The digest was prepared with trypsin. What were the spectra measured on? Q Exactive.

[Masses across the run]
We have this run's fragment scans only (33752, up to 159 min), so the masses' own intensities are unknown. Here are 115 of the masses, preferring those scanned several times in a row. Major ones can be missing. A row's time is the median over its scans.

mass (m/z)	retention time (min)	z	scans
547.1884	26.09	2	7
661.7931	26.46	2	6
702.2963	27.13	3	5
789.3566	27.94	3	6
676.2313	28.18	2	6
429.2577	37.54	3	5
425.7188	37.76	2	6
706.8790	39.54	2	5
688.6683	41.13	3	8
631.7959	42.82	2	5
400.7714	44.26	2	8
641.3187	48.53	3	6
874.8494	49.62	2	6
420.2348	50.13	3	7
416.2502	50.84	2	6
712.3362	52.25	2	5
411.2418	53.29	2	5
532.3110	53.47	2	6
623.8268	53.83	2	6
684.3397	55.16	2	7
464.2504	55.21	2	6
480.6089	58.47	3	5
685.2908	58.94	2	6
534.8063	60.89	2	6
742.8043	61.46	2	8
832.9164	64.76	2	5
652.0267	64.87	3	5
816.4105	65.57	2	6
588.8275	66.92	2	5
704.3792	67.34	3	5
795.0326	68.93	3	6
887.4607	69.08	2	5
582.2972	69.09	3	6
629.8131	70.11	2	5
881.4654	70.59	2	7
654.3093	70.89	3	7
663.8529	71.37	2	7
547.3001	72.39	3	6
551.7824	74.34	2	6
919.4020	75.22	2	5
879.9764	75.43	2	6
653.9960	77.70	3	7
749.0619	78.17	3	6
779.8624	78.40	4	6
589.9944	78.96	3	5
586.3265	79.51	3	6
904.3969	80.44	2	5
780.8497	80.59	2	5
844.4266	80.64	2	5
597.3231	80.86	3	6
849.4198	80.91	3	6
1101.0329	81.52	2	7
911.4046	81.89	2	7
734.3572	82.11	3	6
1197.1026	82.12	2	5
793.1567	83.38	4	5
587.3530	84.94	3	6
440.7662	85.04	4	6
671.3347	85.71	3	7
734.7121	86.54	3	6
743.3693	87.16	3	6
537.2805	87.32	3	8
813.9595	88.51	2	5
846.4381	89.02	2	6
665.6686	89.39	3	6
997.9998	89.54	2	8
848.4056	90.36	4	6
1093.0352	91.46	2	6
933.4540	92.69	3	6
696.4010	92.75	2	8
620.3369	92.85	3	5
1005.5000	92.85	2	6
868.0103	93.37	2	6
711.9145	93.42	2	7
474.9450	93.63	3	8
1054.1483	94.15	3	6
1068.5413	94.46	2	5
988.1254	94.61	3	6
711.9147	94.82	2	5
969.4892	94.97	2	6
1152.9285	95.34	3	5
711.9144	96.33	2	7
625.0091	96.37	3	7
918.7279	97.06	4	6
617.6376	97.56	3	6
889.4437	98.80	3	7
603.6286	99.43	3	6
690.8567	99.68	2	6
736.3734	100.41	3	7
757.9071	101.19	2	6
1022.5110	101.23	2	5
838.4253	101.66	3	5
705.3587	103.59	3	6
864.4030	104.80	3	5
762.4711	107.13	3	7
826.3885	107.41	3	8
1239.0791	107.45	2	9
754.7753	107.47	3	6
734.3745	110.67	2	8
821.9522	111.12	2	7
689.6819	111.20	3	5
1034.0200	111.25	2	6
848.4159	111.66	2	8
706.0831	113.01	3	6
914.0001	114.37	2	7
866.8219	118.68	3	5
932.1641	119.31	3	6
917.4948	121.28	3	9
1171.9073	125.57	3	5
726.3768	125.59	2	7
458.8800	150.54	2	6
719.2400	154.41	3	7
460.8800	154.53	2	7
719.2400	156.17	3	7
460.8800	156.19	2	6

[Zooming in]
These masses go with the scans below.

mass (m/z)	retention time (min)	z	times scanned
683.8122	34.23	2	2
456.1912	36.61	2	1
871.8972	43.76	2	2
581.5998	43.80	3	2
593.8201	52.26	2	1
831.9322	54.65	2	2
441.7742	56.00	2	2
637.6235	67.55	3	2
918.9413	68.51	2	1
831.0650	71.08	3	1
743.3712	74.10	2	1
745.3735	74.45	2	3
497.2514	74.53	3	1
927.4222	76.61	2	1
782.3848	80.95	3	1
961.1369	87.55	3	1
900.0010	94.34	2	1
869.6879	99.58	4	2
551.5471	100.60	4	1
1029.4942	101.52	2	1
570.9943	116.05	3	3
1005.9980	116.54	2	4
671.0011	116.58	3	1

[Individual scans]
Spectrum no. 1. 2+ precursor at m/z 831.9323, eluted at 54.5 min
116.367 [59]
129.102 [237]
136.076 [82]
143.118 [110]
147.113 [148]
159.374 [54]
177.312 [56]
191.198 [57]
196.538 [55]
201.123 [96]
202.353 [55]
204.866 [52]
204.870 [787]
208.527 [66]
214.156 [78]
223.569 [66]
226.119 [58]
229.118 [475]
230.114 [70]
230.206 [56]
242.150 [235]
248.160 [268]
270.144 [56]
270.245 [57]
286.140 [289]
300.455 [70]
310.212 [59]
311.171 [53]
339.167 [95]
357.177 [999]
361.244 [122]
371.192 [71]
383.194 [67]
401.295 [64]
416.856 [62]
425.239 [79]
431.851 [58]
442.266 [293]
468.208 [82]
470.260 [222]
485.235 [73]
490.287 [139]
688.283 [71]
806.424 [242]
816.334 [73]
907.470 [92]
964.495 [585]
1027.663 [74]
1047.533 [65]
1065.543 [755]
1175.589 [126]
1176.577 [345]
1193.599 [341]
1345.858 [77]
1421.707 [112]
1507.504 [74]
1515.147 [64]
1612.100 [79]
First choice: AGIDLQTGTSTQEITK
Posterior probability: 99%
Fragment assignments:
129.102,y(1)-H2O
147.113,y(1)
201.123,internal ID-CO
214.156,a(3)
229.118,internal ID
230.114,internal QT
242.150,b(3)
248.160,y(2)
286.140,internal GID
339.167,b(4)-H2O
357.177,b(4)
361.244,y(3)
371.192,internal QEI
442.266,a(5)
470.260,b(5)
490.287,y(4)
806.424,y(7)
907.470,y(8)
964.495,y(9)
1047.533,y(10)-H2O
1065.543,y(10)
1175.589,y(11)-H2O
1176.577,y(11)-NH3
1193.599,y(11)
1421.707,y(13)

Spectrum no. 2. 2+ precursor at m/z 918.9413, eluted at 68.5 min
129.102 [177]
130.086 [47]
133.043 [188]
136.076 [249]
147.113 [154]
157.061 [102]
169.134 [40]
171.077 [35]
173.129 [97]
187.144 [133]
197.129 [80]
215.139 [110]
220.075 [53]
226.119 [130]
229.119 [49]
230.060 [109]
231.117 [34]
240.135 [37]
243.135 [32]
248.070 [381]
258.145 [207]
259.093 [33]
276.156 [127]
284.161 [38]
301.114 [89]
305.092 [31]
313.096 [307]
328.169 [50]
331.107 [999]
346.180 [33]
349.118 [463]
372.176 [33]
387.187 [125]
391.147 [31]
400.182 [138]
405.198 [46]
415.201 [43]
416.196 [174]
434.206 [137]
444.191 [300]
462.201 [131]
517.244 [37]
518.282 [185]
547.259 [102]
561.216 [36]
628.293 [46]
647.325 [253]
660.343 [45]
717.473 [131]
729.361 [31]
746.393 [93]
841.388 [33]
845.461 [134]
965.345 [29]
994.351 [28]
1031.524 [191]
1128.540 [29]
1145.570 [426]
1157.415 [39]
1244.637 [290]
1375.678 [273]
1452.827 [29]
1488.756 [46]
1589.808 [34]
First choice: C[+57.0215]STIMVNGEVVELEEK
Posterior probability: 99%
Fragment assignments:
129.102,y(1)-H2O
130.086,y(1)-NH3
133.043,a(1)
147.113,y(1)
187.144,internal TI-CO
197.129,internal TI-H2O
215.139,internal TI
220.075,a(2)
229.119,internal EV
230.060,b(2)-H2O
231.117,internal MV
243.135,internal EL
248.070,b(2)
258.145,y(2)-H2O
259.093,internal EE
276.156,y(2)
301.114,internal NGE
328.169,internal TIM-H2O
331.107,b(3)-H2O
346.180,internal TIM
349.118,b(3)
372.176,internal ELE
387.187,y(3)-H2O
400.182,internal VNGE
405.198,y(3)
434.206,a(4)
444.191,b(4)-H2O
462.201,b(4)
518.282,y(4)
647.325,y(5)
729.361,y(6)-NH3
746.393,y(6)
845.461,y(7)
1031.524,y(9)
1128.540,y(10)-NH3
1145.570,y(10)
1244.637,y(11)
1375.678,y(12)
1488.756,y(13)
1589.808,y(14)

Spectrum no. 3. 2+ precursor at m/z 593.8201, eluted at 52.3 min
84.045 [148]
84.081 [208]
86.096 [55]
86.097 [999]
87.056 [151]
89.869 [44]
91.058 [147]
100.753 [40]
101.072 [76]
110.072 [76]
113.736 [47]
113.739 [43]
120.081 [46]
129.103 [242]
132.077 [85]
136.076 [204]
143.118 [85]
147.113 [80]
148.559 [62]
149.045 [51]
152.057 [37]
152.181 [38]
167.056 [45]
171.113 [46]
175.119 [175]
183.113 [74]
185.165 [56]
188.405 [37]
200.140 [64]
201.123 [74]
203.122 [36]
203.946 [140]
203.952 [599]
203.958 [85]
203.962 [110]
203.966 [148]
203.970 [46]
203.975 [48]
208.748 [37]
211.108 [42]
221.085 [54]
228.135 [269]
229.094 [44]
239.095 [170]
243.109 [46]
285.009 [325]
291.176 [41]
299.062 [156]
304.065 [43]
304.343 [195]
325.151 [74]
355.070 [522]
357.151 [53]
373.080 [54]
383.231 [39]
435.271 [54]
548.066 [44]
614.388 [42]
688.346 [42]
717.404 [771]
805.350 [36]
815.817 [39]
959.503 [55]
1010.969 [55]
First choice: LNNQPGQFLR
Posterior probability: 90%
Fragment assignments:
84.045,Q-NH3 immonium
86.096,L/I immonium
87.056,N immonium
101.072,Q immonium
120.081,F immonium
175.119,y(1)
200.140,a(2)
211.108,b(2)-NH3
228.135,b(2)
325.151,b(3)-NH3
435.271,y(3)
717.404,y(6)
959.503,y(8)

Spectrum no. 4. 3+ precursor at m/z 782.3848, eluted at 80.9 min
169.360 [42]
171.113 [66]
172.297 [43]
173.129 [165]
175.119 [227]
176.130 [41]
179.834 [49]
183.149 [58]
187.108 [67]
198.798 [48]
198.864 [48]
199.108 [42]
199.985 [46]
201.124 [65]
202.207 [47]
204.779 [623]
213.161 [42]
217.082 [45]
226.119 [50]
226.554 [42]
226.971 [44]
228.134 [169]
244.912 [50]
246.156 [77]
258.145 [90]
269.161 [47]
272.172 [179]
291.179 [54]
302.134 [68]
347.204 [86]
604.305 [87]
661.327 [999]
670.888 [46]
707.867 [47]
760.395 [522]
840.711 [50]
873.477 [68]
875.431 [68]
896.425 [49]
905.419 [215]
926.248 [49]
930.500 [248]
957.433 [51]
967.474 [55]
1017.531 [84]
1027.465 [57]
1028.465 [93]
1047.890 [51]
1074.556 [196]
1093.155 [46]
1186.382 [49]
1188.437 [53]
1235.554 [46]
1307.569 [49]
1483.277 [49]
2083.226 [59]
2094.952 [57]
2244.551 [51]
First choice: GLGLDENGEALAMGSGLVGQETAR
Posterior probability: 99%
Fragment assignments:
171.113,b(2)
175.119,y(1)
213.161,internal LV
228.134,b(3)
246.156,y(2)
258.145,internal SGL
302.134,internal ETA
347.204,y(3)
604.305,y(5)
661.327,y(6)
760.395,y(7)
873.477,y(8)
930.500,y(9)
1017.531,y(10)
1074.556,y(11)

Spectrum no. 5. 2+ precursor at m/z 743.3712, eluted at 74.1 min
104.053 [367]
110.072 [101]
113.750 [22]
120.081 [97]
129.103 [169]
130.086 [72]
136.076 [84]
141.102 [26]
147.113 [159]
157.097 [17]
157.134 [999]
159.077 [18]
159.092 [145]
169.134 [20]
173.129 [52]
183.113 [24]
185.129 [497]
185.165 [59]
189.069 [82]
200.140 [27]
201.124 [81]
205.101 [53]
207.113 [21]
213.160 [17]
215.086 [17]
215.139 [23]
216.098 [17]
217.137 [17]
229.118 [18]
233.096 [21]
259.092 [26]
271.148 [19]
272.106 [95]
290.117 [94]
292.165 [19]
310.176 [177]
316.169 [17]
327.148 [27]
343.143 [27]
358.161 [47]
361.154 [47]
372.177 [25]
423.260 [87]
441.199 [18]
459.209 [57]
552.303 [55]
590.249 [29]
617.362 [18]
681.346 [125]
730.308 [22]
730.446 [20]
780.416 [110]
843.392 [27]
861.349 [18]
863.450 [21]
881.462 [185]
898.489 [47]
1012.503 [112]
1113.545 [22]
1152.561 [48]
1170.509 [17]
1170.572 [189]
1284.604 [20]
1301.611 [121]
First choice: AIMGTMTVEEIYK
Posterior probability: 99%
Fragment assignments:
104.053,M immonium
129.103,y(1)-H2O
130.086,y(1)-NH3
136.076,Y immonium
147.113,y(1)
157.134,a(2)
159.077,internal GT
173.129,internal TV-CO
183.113,internal TV-H2O
185.129,b(2)
189.069,internal MG
201.124,internal TV
205.101,internal TM-CO
215.086,internal TM-H2O
229.118,internal VE
233.096,internal TM
259.092,internal EE
272.106,internal MGT-H2O
290.117,internal MGT
292.165,y(2)-H2O
310.176,y(2)
316.169,b(3)
358.161,internal VEE
372.177,internal EEI
423.260,y(3)
459.209,internal TVEE
552.303,y(4)
681.346,y(5)
780.416,y(6)
863.450,y(7)-H2O
881.462,y(7)
1012.503,y(8)
1113.545,y(9)
1152.561,y(10)-H2O
1170.572,y(10)
1301.611,y(11)

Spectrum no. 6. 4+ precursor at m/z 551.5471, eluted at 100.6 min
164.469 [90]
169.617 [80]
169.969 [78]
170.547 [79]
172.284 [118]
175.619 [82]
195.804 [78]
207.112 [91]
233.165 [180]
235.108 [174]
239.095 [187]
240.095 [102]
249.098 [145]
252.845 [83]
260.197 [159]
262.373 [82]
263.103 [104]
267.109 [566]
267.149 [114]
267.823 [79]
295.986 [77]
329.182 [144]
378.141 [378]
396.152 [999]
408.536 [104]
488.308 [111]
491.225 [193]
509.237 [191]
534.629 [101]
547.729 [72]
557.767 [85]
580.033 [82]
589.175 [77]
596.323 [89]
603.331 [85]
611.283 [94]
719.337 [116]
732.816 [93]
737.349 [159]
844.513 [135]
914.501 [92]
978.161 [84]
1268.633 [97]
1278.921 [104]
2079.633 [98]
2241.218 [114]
First choice: EHEIIDFFLGSALKDEVLK
Posterior probability: 90%
Fragment assignments:
235.108,internal DF-CO
249.098,b(2)-H2O
260.197,y(2)
263.103,internal DF
267.109,b(2)
329.182,internal LGSA
378.141,b(3)-H2O
396.152,b(3)
488.308,y(4)
491.225,b(4)-H2O
509.237,b(4)
603.331,y(5)
719.337,b(6)-H2O
737.349,b(6)
844.513,y(7)

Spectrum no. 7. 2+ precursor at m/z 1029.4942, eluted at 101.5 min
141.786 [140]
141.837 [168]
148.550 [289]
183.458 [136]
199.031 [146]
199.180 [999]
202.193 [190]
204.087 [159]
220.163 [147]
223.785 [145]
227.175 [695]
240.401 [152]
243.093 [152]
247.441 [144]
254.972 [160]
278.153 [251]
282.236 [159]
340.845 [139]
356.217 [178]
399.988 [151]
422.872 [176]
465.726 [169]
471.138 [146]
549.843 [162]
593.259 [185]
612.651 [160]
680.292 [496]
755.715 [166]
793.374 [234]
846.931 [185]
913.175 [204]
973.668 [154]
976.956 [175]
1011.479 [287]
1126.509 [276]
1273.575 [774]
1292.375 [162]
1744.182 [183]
First choice: ILENSDIFDFALSAEDMK
Posterior probability: 99%
Fragment assignments:
199.180,a(2)
227.175,b(2)
278.153,y(2)
356.217,b(3)
593.259,y(5)
680.292,y(6)
793.374,y(7)
1011.479,y(9)
1126.509,y(10)
1273.575,y(11)

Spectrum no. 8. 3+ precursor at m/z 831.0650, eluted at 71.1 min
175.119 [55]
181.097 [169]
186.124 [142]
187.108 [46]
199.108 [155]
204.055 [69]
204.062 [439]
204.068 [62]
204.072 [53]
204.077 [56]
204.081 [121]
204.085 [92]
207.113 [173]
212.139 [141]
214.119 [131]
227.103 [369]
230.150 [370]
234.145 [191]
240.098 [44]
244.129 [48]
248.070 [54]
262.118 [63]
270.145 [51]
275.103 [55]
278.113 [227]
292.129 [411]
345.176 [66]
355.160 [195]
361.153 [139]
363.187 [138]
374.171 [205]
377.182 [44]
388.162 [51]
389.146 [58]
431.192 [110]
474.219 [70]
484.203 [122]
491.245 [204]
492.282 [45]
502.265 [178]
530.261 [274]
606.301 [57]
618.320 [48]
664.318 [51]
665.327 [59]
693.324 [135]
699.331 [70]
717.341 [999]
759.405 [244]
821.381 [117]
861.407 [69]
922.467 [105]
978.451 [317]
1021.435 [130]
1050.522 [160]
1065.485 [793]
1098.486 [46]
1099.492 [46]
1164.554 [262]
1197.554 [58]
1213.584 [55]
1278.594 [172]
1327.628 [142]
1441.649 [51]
First choice: TKPEFGVYQYNVSFNPEQESK
Posterior probability: 99%
Fragment assignments:
186.124,internal NV-CO
187.108,internal VS
199.108,internal PE-CO
212.139,b(2)-H2O
214.119,internal NV
227.103,internal PE
230.150,b(2)
234.145,y(2)
262.118,internal FN
278.113,internal YN
292.129,internal YQ
345.176,y(3)-H2O
355.160,internal PEQ
363.187,y(3)
374.171,internal PEF
377.182,internal YNV
431.192,internal PEFG
474.219,y(4)-NH3
484.203,internal PEQE
491.245,y(4)
502.265,internal KPEF
530.261,internal PEFGV
664.318,b(11)²⁺
693.324,internal PEFGVY
699.331,y(6)-H2O
717.341,y(6)
759.405,b(7)
922.467,b(8)
978.451,y(8)
1050.522,b(9)
1065.485,y(9)
1164.554,y(10)
1213.584,b(10)
1278.594,y(11)
1327.628,b(11)
1441.649,y(12)

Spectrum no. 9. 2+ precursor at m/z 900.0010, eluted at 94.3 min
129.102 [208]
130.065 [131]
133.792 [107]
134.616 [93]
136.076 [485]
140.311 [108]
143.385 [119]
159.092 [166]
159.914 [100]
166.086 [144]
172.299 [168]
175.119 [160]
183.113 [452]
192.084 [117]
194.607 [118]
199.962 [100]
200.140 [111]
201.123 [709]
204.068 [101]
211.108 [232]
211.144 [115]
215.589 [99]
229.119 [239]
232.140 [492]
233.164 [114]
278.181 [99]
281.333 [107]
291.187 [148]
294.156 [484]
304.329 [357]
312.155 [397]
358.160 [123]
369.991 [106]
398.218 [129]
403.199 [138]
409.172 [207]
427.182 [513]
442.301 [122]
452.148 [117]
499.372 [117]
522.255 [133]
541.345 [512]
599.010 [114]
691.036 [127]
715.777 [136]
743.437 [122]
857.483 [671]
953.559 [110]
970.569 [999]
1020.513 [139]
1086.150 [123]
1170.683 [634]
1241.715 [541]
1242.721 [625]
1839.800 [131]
First choice: EVESIASILNTTPLVGR
Posterior probability: 99%
Fragment assignments:
175.119,y(1)
201.123,a(2)
211.108,b(2)-H2O
211.144,internal PL
229.119,b(2)
232.140,y(2)
358.160,b(3)
427.182,b(4)-H2O
541.345,y(5)
743.437,y(7)
857.483,y(8)
970.569,y(9)
1170.683,y(11)
1241.715,y(12)
1242.721,y(12)+i

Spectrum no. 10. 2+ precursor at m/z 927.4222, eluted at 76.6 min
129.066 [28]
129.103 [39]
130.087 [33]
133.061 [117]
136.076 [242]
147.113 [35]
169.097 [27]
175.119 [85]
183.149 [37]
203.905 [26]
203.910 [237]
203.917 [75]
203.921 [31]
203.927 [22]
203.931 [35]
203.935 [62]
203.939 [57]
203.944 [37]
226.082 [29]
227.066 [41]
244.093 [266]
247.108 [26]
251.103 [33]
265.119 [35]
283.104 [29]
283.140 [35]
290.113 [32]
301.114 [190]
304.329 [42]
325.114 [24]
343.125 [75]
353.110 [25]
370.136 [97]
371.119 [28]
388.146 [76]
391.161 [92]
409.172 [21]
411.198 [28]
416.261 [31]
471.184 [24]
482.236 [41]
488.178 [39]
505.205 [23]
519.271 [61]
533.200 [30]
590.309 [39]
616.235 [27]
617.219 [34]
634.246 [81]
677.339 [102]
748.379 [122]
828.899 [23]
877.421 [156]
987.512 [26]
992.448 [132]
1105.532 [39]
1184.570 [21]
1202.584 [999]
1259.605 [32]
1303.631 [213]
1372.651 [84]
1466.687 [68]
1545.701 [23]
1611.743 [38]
First choice: DQGSYTPLDEASACLQR
Posterior probability: 99%
Fragment assignments:
136.076,Y immonium
175.119,y(1)
226.082,b(2)-H2O
227.066,b(2)-NH3
244.093,b(2)
247.108,internal YT-H2O
251.103,internal SY
265.119,internal YT
283.104,b(3)-H2O
301.114,b(3)
370.136,b(4)-H2O
371.119,b(4)-NH3
388.146,b(4)
409.172,internal GSYT
416.261,y(3)
519.271,y(4)
533.200,b(5)-H2O
590.309,y(5)
634.246,b(6)-H2O
677.339,y(6)
748.379,y(7)
877.421,y(8)
992.448,y(9)
1105.532,y(10)
1184.570,y(11)-H2O
1202.584,y(11)
1303.631,y(12)
1466.687,y(13)

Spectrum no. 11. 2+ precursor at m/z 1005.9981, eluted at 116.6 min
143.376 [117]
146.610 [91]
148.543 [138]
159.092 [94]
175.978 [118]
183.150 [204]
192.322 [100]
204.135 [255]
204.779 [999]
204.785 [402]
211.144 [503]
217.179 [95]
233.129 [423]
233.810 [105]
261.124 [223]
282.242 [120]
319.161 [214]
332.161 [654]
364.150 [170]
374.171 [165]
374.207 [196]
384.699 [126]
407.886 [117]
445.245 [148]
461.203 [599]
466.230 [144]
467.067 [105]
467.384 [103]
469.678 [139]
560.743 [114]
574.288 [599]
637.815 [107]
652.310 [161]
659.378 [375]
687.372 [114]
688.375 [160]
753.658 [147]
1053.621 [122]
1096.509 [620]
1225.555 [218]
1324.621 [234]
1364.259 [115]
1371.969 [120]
First choice: LPYAEIVEPFEAWFDGK
Posterior probability: 99%
Fragment assignments:
159.092,W immonium
183.150,a(2)
204.135,y(2)
211.144,b(2)
319.161,y(3)
332.161,internal PYA
364.150,internal YAE
374.171,internal EPF
374.207,b(3)
445.245,b(4)
461.203,internal PYAE
466.230,y(4)
574.288,b(5)
652.310,y(5)
659.378,a(6)
687.372,b(6)
1096.509,y(9)
1225.555,y(10)
1324.621,y(11)

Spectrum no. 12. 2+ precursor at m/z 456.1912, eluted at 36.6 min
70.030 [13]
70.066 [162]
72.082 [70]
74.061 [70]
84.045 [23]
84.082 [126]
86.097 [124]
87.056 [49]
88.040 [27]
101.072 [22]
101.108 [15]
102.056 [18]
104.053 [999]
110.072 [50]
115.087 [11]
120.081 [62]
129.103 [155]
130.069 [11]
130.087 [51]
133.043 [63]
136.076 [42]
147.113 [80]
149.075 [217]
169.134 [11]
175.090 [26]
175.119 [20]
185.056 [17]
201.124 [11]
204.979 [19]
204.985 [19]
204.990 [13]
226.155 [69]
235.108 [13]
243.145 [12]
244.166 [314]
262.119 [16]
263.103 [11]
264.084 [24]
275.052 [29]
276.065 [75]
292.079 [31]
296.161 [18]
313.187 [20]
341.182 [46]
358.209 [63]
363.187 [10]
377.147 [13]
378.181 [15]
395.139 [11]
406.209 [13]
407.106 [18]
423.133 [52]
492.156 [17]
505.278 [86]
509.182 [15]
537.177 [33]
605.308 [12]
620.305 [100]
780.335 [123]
First choice: MC[+57.0215]DFNPK
Posterior probability: 99%
Fragment assignments:
70.066,P immonium
84.082,K-NH3 immonium
87.056,N immonium
88.040,D immonium
101.108,K immonium
104.053,M immonium
120.081,F immonium
129.103,y(1)-H2O
130.087,y(1)-NH3
133.043,C(cam) immonium
147.113,y(1)
226.155,y(2)-H2O
235.108,internal DF-CO
244.166,y(2)
262.119,internal FN
263.103,internal DF
264.084,a(2)
276.065,internal C[+57.0215]D
292.079,b(2)
341.182,y(3)-NH3
358.209,y(3)
377.147,internal DFN
407.106,b(3)
423.133,internal C[+57.0215]DF
505.278,y(4)
537.177,internal C[+57.0215]DFN
620.305,y(5)
780.335,y(6)

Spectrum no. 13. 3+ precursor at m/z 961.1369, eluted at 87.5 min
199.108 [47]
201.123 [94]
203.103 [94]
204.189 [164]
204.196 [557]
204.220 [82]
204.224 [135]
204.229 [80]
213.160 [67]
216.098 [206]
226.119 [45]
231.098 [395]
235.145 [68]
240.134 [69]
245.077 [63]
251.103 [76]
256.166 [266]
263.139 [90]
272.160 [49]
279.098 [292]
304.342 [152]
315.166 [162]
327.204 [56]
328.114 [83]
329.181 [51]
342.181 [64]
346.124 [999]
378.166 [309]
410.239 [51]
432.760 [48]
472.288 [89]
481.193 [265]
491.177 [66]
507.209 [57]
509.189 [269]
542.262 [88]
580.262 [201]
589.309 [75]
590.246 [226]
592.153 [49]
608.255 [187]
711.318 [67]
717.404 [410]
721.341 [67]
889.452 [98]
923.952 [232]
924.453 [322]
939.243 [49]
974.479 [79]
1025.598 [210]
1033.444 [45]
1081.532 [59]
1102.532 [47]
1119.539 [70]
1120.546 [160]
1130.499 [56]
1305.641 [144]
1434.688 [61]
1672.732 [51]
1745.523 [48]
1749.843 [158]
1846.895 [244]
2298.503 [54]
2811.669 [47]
First choice: TEDYVIVNTPPFAESVTEGDIRWDK
Posterior probability: 99%
Fragment assignments:
199.108,internal TP
201.123,internal VT
203.103,a(2)
213.160,internal VI
216.098,y(3)-NH3²⁺
231.098,b(2)
235.145,internal YV-CO
245.077,internal ED
251.103,internal DY-CO
263.139,internal YV
279.098,internal DY
315.166,internal VNT
327.204,internal IVN
328.114,b(3)-H2O
342.181,internal PPF
346.124,b(3)
378.166,internal DYV
481.193,a(4)
491.177,b(4)-H2O
507.209,internal EDYV
509.189,b(4)
542.262,internal PPFAE
580.262,a(5)
590.246,b(5)-H2O
608.255,b(5)
717.404,y(5)
721.341,b(6)
889.452,y(7)
923.952,y(16)²⁺
924.453,y(16)²⁺+i
974.479,y(17)²⁺
1119.539,y(9)
1305.641,y(11)
1434.688,y(12)
1749.843,y(15)
1846.895,y(16)

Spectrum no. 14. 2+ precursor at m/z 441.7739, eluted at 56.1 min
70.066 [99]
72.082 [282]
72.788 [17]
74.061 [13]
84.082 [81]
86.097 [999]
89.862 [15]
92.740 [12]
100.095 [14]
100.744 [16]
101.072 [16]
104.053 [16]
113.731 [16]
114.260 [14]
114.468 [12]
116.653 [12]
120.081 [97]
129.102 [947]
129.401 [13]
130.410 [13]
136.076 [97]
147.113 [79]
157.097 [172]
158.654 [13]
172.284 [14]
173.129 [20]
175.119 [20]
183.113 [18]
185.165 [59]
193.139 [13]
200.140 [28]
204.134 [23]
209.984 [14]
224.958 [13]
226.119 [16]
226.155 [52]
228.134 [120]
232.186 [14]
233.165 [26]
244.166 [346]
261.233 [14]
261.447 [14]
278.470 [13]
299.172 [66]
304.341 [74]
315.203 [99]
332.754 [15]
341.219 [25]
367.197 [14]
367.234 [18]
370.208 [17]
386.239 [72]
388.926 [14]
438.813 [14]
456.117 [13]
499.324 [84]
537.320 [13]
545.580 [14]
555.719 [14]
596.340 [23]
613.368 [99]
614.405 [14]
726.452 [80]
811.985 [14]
First choice: GVLNLAAPK
Posterior probability: 99%
Fragment assignments:
70.066,P immonium
72.082,V immonium
84.082,K-NH3 immonium
86.097,L/I immonium
129.102,a(2)
147.113,y(1)
157.097,b(2)
200.140,internal LN-CO
226.155,y(2)-H2O
228.134,internal LN
244.166,y(2)
299.172,internal NLA
315.203,y(3)
341.219,internal LNL
367.197,b(4)-NH3
370.208,internal NLAA
386.239,y(4)
499.324,y(5)
596.340,y(6)-NH3
613.368,y(6)
726.452,y(7)

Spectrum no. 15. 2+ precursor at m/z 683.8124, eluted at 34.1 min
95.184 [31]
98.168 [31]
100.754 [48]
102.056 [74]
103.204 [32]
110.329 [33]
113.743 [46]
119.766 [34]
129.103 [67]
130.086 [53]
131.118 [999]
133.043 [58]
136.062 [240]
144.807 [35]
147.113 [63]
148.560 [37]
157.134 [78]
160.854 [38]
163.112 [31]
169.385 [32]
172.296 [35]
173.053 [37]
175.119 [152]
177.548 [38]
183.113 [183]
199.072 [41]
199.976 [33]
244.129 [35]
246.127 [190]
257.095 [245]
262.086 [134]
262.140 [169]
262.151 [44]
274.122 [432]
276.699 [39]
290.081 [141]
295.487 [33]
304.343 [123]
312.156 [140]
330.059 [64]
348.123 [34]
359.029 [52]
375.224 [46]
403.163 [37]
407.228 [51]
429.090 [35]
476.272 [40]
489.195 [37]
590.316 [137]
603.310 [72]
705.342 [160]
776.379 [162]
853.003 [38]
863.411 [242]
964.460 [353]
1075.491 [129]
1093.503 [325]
First choice: LC[+57.0215]ETSADNTIDK
Posterior probability: 99%
Fragment assignments:
102.056,E immonium
129.103,y(1)-H2O
130.086,y(1)-NH3
133.043,C(cam) immonium
147.113,y(1)
244.129,y(2)-H2O
246.127,a(2)
262.086,internal C[+57.0215]E-CO
262.140,y(2)
274.122,b(2)
290.081,internal C[+57.0215]E
375.224,y(3)
403.163,b(3)
476.272,y(4)
590.316,y(5)
705.342,y(6)
776.379,y(7)
863.411,y(8)
964.460,y(9)
1075.491,y(10)-H2O
1093.503,y(10)

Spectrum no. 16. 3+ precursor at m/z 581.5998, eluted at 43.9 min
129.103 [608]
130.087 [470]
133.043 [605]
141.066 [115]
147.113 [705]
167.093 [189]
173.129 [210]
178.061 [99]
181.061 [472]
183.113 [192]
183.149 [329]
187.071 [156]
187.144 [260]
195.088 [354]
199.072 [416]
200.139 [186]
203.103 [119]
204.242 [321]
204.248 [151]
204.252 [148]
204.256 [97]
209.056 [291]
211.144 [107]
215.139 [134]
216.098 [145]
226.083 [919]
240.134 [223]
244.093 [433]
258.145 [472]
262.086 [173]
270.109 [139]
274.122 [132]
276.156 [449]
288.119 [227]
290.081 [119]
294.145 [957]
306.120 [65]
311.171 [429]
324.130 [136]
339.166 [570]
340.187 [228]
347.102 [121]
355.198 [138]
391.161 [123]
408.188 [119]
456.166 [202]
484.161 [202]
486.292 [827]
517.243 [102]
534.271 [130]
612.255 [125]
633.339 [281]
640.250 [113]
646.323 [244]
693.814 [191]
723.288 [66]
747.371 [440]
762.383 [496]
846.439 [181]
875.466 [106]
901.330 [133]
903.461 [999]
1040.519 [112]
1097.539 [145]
First choice: ENIC[+57.0215]EGHGVTC[+57.0215]PLEK
Posterior probability: 99%
Fragment assignments:
129.103,y(1)-H2O
130.087,y(1)-NH3
133.043,C(cam) immonium
147.113,y(1)
167.093,internal GH-CO
183.149,internal PL-CO
195.088,internal GH
211.144,internal PL
216.098,a(2)
226.083,b(2)-H2O
244.093,b(2)
258.145,y(2)-H2O
262.086,internal TC[+57.0215]
274.122,internal IC[+57.0215]
276.156,y(2)
290.081,internal C[+57.0215]E
306.120,internal EGH-H2O
324.130,internal EGH
339.166,b(3)-H2O
340.187,internal PLE
347.102,internal C[+57.0215]EG
484.161,internal C[+57.0215]EGH
486.292,y(4)
646.323,y(5)
693.814,y(12)²⁺
747.371,y(6)
846.439,y(7)
903.461,y(8)
1040.519,y(9)
1097.539,y(10)
Looks chimeric with: ADTIEVQQMK (2+), giving b(2) 187.071, b(3) 288.119, y(4) 534.271, y(5) 633.339, y(6) 762.383, y(7) 875.466

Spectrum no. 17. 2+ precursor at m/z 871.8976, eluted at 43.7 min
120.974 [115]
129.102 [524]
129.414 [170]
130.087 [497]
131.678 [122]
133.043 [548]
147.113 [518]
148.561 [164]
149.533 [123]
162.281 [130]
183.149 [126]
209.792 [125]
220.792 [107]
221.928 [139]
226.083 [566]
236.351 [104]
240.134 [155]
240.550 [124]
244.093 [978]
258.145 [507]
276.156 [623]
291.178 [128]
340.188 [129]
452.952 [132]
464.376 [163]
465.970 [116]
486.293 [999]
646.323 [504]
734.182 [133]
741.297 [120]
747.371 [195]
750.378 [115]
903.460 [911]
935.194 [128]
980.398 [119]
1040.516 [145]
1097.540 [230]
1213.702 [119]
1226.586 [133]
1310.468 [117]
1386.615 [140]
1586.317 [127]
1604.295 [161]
The same neutral mass as scan 16, at another charge and at about the same time. Shared peaks include that scan's y(1), y(2), y(4), y(5), y(6), y(8), y(9) and y(10).
First choice: ENIC[+57.0215]EGHGVTC[+57.0215]PLEK
Posterior probability: 99%
Fragment assignments:
129.102,y(1)-H2O
130.087,y(1)-NH3
133.043,C(cam) immonium
147.113,y(1)
226.083,b(2)-H2O
244.093,b(2)
258.145,y(2)-H2O
276.156,y(2)
340.188,internal PLE
486.293,y(4)
646.323,y(5)
747.371,y(6)
903.460,y(8)
1040.516,y(9)
1097.540,y(10)
1226.586,y(11)
1386.615,y(12)

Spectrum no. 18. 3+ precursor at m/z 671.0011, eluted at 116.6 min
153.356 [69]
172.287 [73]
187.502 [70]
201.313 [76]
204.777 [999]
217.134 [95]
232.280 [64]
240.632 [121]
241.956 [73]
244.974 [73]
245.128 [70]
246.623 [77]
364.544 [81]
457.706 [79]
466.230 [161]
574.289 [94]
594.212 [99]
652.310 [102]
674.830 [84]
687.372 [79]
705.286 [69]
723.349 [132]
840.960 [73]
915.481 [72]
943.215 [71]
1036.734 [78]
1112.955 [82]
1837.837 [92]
The same neutral mass as scan 11, at another charge and at about the same time. Shared peaks include that scan's b(5), b(6), y(4) and y(5).
First choice: LPYAEIVEPFEAWFDGK
Posterior probability: 90%
Fragment assignments:
466.230,y(4)
574.289,b(5)
652.310,y(5)
687.372,b(6)
723.349,y(6)
915.481,b(8)

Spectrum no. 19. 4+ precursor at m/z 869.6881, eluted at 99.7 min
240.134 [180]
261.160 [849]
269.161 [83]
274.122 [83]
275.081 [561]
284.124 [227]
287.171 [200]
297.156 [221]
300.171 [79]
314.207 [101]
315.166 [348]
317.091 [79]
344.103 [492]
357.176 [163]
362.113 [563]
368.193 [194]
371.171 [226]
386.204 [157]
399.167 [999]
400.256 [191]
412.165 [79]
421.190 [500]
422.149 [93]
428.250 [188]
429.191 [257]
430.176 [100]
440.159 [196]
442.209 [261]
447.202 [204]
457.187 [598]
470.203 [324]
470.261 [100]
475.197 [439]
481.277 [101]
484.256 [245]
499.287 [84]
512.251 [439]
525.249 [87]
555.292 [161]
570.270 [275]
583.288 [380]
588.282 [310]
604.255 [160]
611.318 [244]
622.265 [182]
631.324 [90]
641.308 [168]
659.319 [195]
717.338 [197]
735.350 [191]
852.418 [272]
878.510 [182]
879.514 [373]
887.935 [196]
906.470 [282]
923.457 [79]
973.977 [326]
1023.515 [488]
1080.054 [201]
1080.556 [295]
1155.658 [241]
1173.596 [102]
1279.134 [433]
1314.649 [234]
First choice: FIC[+57.0215]GGSLIAPDWIVTAAHC[+57.0215]VASSRPPSSYSIR
Posterior probability: 90%
Fragment assignments:
261.160,b(2)
275.081,internal C[+57.0215]GG
284.124,internal APD
314.207,internal SLI
315.166,internal GGSL
362.113,internal C[+57.0215]GGS
399.167,internal PDW
421.190,b(3)
470.203,internal APDW
512.251,internal PDWI
604.255,b(6)-H2O
611.318,internal PDWIV
622.265,b(6)
717.338,b(7)-H2O
735.350,b(7)
852.418,y(15)²⁺
887.935,y(16)²⁺
906.470,y(8)
923.457,y(17)²⁺
973.977,y(18)²⁺
1023.515,y(19)²⁺
1080.054,y(20)²⁺
1080.556,y(20)²⁺+i
1279.134,y(23)²⁺
1314.649,y(24)²⁺

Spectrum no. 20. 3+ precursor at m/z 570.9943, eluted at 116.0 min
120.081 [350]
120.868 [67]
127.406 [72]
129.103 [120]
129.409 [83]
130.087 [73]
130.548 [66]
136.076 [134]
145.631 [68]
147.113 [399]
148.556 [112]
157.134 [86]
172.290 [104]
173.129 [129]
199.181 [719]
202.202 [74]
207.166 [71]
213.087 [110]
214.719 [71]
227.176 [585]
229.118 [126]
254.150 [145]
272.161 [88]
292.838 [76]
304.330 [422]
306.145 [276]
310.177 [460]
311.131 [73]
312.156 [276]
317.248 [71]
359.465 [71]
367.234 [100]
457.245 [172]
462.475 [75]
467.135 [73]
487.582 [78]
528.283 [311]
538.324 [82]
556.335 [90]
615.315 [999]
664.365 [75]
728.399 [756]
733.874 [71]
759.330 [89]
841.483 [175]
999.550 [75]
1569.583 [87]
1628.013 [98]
First choice: LLVETVGSALISAFYK
Posterior probability: 75%
Runners-up: none of these (25%)
Fragment assignments:
120.081,F immonium
129.103,y(1)-H2O
130.087,y(1)-NH3
136.076,Y immonium
147.113,y(1)
199.181,a(2)
227.176,b(2)
229.118,internal VE
254.150,internal SAL-H2O
272.161,internal SAL
306.145,internal SAF
310.177,y(2)
457.245,y(3)
528.283,y(4)
538.324,b(5)-H2O
556.335,b(5)
615.315,y(5)
728.399,y(6)
841.483,y(7)
999.550,y(9)

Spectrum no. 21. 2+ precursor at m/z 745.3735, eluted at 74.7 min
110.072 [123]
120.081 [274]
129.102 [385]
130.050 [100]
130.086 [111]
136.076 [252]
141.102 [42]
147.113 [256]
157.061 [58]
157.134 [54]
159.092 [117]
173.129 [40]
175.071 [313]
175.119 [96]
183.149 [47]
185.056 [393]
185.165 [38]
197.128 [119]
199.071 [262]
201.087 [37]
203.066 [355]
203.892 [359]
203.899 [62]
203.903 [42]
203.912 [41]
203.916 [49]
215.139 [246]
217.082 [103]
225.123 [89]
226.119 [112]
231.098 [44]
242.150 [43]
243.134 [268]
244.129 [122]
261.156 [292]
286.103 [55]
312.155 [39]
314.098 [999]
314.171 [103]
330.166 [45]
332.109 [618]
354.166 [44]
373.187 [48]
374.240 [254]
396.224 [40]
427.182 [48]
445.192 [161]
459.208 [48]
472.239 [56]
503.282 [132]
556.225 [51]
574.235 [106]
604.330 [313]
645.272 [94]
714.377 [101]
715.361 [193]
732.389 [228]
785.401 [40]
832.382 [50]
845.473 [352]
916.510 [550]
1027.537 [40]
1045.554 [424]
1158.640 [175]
First choice: DSELEALQTELNK
Posterior probability: 99%
Fragment assignments:
129.102,y(1)-H2O
130.086,y(1)-NH3
147.113,y(1)
175.071,a(2)
185.056,b(2)-H2O
199.071,internal SE-H2O
201.087,internal EA
203.066,b(2)
215.139,internal EL-CO
217.082,internal SE
225.123,internal EL-H2O
231.098,internal TE
242.150,internal LQ
243.134,internal EL
244.129,y(2)-NH3
261.156,y(2)
312.155,internal SEL-H2O
314.098,b(3)-H2O
314.171,internal LEA
330.166,internal SEL
332.109,b(3)
374.240,y(3)
427.182,b(4)-H2O
445.192,b(4)
459.208,internal SELE
472.239,internal LQTE
503.282,y(4)
556.225,b(5)-H2O
574.235,b(5)
604.330,y(5)
645.272,b(6)
714.377,y(6)-H2O
715.361,y(6)-NH3
732.389,y(6)
845.473,y(7)
916.510,y(8)
1027.537,y(9)-H2O
1045.554,y(9)
1158.640,y(10)

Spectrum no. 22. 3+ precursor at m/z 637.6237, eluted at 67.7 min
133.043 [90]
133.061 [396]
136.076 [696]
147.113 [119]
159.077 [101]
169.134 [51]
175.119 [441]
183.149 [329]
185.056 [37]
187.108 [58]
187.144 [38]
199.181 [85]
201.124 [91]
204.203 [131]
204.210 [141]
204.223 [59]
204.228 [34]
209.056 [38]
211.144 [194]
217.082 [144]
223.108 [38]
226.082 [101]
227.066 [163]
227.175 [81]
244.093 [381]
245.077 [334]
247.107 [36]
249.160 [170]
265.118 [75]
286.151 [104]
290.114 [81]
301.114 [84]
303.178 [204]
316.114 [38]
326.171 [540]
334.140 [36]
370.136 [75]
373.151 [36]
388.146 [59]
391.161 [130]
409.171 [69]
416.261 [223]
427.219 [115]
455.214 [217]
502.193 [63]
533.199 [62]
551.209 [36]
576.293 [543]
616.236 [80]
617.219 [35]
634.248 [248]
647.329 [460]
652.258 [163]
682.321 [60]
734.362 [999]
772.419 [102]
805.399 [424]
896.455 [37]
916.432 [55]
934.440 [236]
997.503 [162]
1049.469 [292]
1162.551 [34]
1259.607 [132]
Compared with scan 10, the neutral mass is about 57.02 Da heavier. Recurring here: scan 10's b(2), b(3), b(4), y(1) and y(3). Shifted by that mass: that scan's y(4) to 576.293, y(5) to 647.329, y(6) to 734.362, y(7) to 805.399, y(8) to 934.440.
First choice: DQGSYTPLDEASAC[+57.0215]LQR
Posterior probability: 99%
Fragment assignments:
133.043,C(cam) immonium
136.076,Y immonium
159.077,internal AS
175.119,y(1)
183.149,internal PL-CO
211.144,internal PL
217.082,internal DE-CO
226.082,b(2)-H2O
227.066,b(2)-NH3
244.093,b(2)
245.077,internal DE
247.107,internal YT-H2O
265.118,internal YT
286.151,y(2)-NH3
301.114,b(3)
303.178,y(2)
316.114,internal DEA
326.171,internal PLD
370.136,b(4)-H2O
388.146,b(4)
409.171,internal GSYT
416.261,y(3)
427.219,internal TPLD
455.214,internal PLDE
533.199,b(5)-H2O
551.209,b(5)
576.293,y(4)
634.248,b(6)-H2O
647.329,y(5)
652.258,b(6)
734.362,y(6)
805.399,y(7)
916.432,y(8)-H2O
934.440,y(8)
1049.469,y(9)
1162.551,y(10)
1259.607,y(11)

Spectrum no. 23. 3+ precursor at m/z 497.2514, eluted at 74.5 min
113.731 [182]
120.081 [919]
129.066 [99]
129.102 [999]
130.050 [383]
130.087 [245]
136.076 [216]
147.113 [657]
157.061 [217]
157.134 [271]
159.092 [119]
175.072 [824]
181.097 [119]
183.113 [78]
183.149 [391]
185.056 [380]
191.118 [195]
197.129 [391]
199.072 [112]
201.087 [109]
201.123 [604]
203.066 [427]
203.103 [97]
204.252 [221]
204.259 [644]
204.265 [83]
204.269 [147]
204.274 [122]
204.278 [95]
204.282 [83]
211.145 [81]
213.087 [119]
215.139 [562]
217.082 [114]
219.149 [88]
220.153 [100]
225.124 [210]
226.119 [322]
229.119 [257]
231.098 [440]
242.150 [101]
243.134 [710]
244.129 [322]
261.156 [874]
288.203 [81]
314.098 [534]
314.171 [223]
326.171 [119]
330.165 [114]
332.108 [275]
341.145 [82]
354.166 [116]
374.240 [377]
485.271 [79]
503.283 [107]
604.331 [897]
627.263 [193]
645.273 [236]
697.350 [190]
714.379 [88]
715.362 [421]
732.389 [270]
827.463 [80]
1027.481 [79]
Same neutral mass as scan 21, in a different charge state and at about the same time. Recurring here: that scan's b(3), b(6), y(1), y(2), y(3), y(4), y(5) and y(6).
First choice: DSELEALQTELNK
Posterior probability: 99%
Fragment assignments:
129.102,y(1)-H2O
130.087,y(1)-NH3
147.113,y(1)
175.072,a(2)
185.056,b(2)-H2O
203.066,b(2)
244.129,y(2)-NH3
261.156,y(2)
314.098,b(3)-H2O
314.171,internal LEA
330.165,internal SEL
332.108,b(3)
374.240,y(3)
485.271,y(4)-H2O
503.283,y(4)
604.331,y(5)
627.263,b(6)-H2O
645.273,b(6)
714.379,y(6)-H2O
715.362,y(6)-NH3
732.389,y(6)
827.463,y(7)-H2O

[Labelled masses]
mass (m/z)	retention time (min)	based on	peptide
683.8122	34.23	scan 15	LC[+57.0215]ETSADNTIDK
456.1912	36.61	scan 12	MC[+57.0215]DFNPK
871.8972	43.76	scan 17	ENIC[+57.0215]EGHGVTC[+57.0215]PLEK
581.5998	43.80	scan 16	ENIC[+57.0215]EGHGVTC[+57.0215]PLEK
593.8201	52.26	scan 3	LNNQPGQFLR
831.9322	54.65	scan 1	AGIDLQTGTSTQEITK
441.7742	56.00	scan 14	GVLNLAAPK
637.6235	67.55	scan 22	DQGSYTPLDEASAC[+57.0215]LQR
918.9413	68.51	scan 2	C[+57.0215]STIMVNGEVVELEEK
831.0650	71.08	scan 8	TKPEFGVYQYNVSFNPEQESK
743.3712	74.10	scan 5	AIMGTMTVEEIYK
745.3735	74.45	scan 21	DSELEALQTELNK
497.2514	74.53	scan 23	DSELEALQTELNK
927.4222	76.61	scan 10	DQGSYTPLDEASACLQR
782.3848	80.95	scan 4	GLGLDENGEALAMGSGLVGQETAR
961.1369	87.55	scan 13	TEDYVIVNTPPFAESVTEGDIRWDK
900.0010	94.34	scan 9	EVESIASILNTTPLVGR
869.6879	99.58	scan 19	FIC[+57.0215]GGSLIAPDWIVTAAHC[+57.0215]VASSRPPSSYSIR
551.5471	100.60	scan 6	EHEIIDFFLGSALKDEVLK
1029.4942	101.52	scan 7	ILENSDIFDFALSAEDMK
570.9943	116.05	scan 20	LLVETVGSALISAFYK (uncertain)
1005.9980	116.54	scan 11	LPYAEIVEPFEAWFDGK
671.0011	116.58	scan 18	LPYAEIVEPFEAWFDGK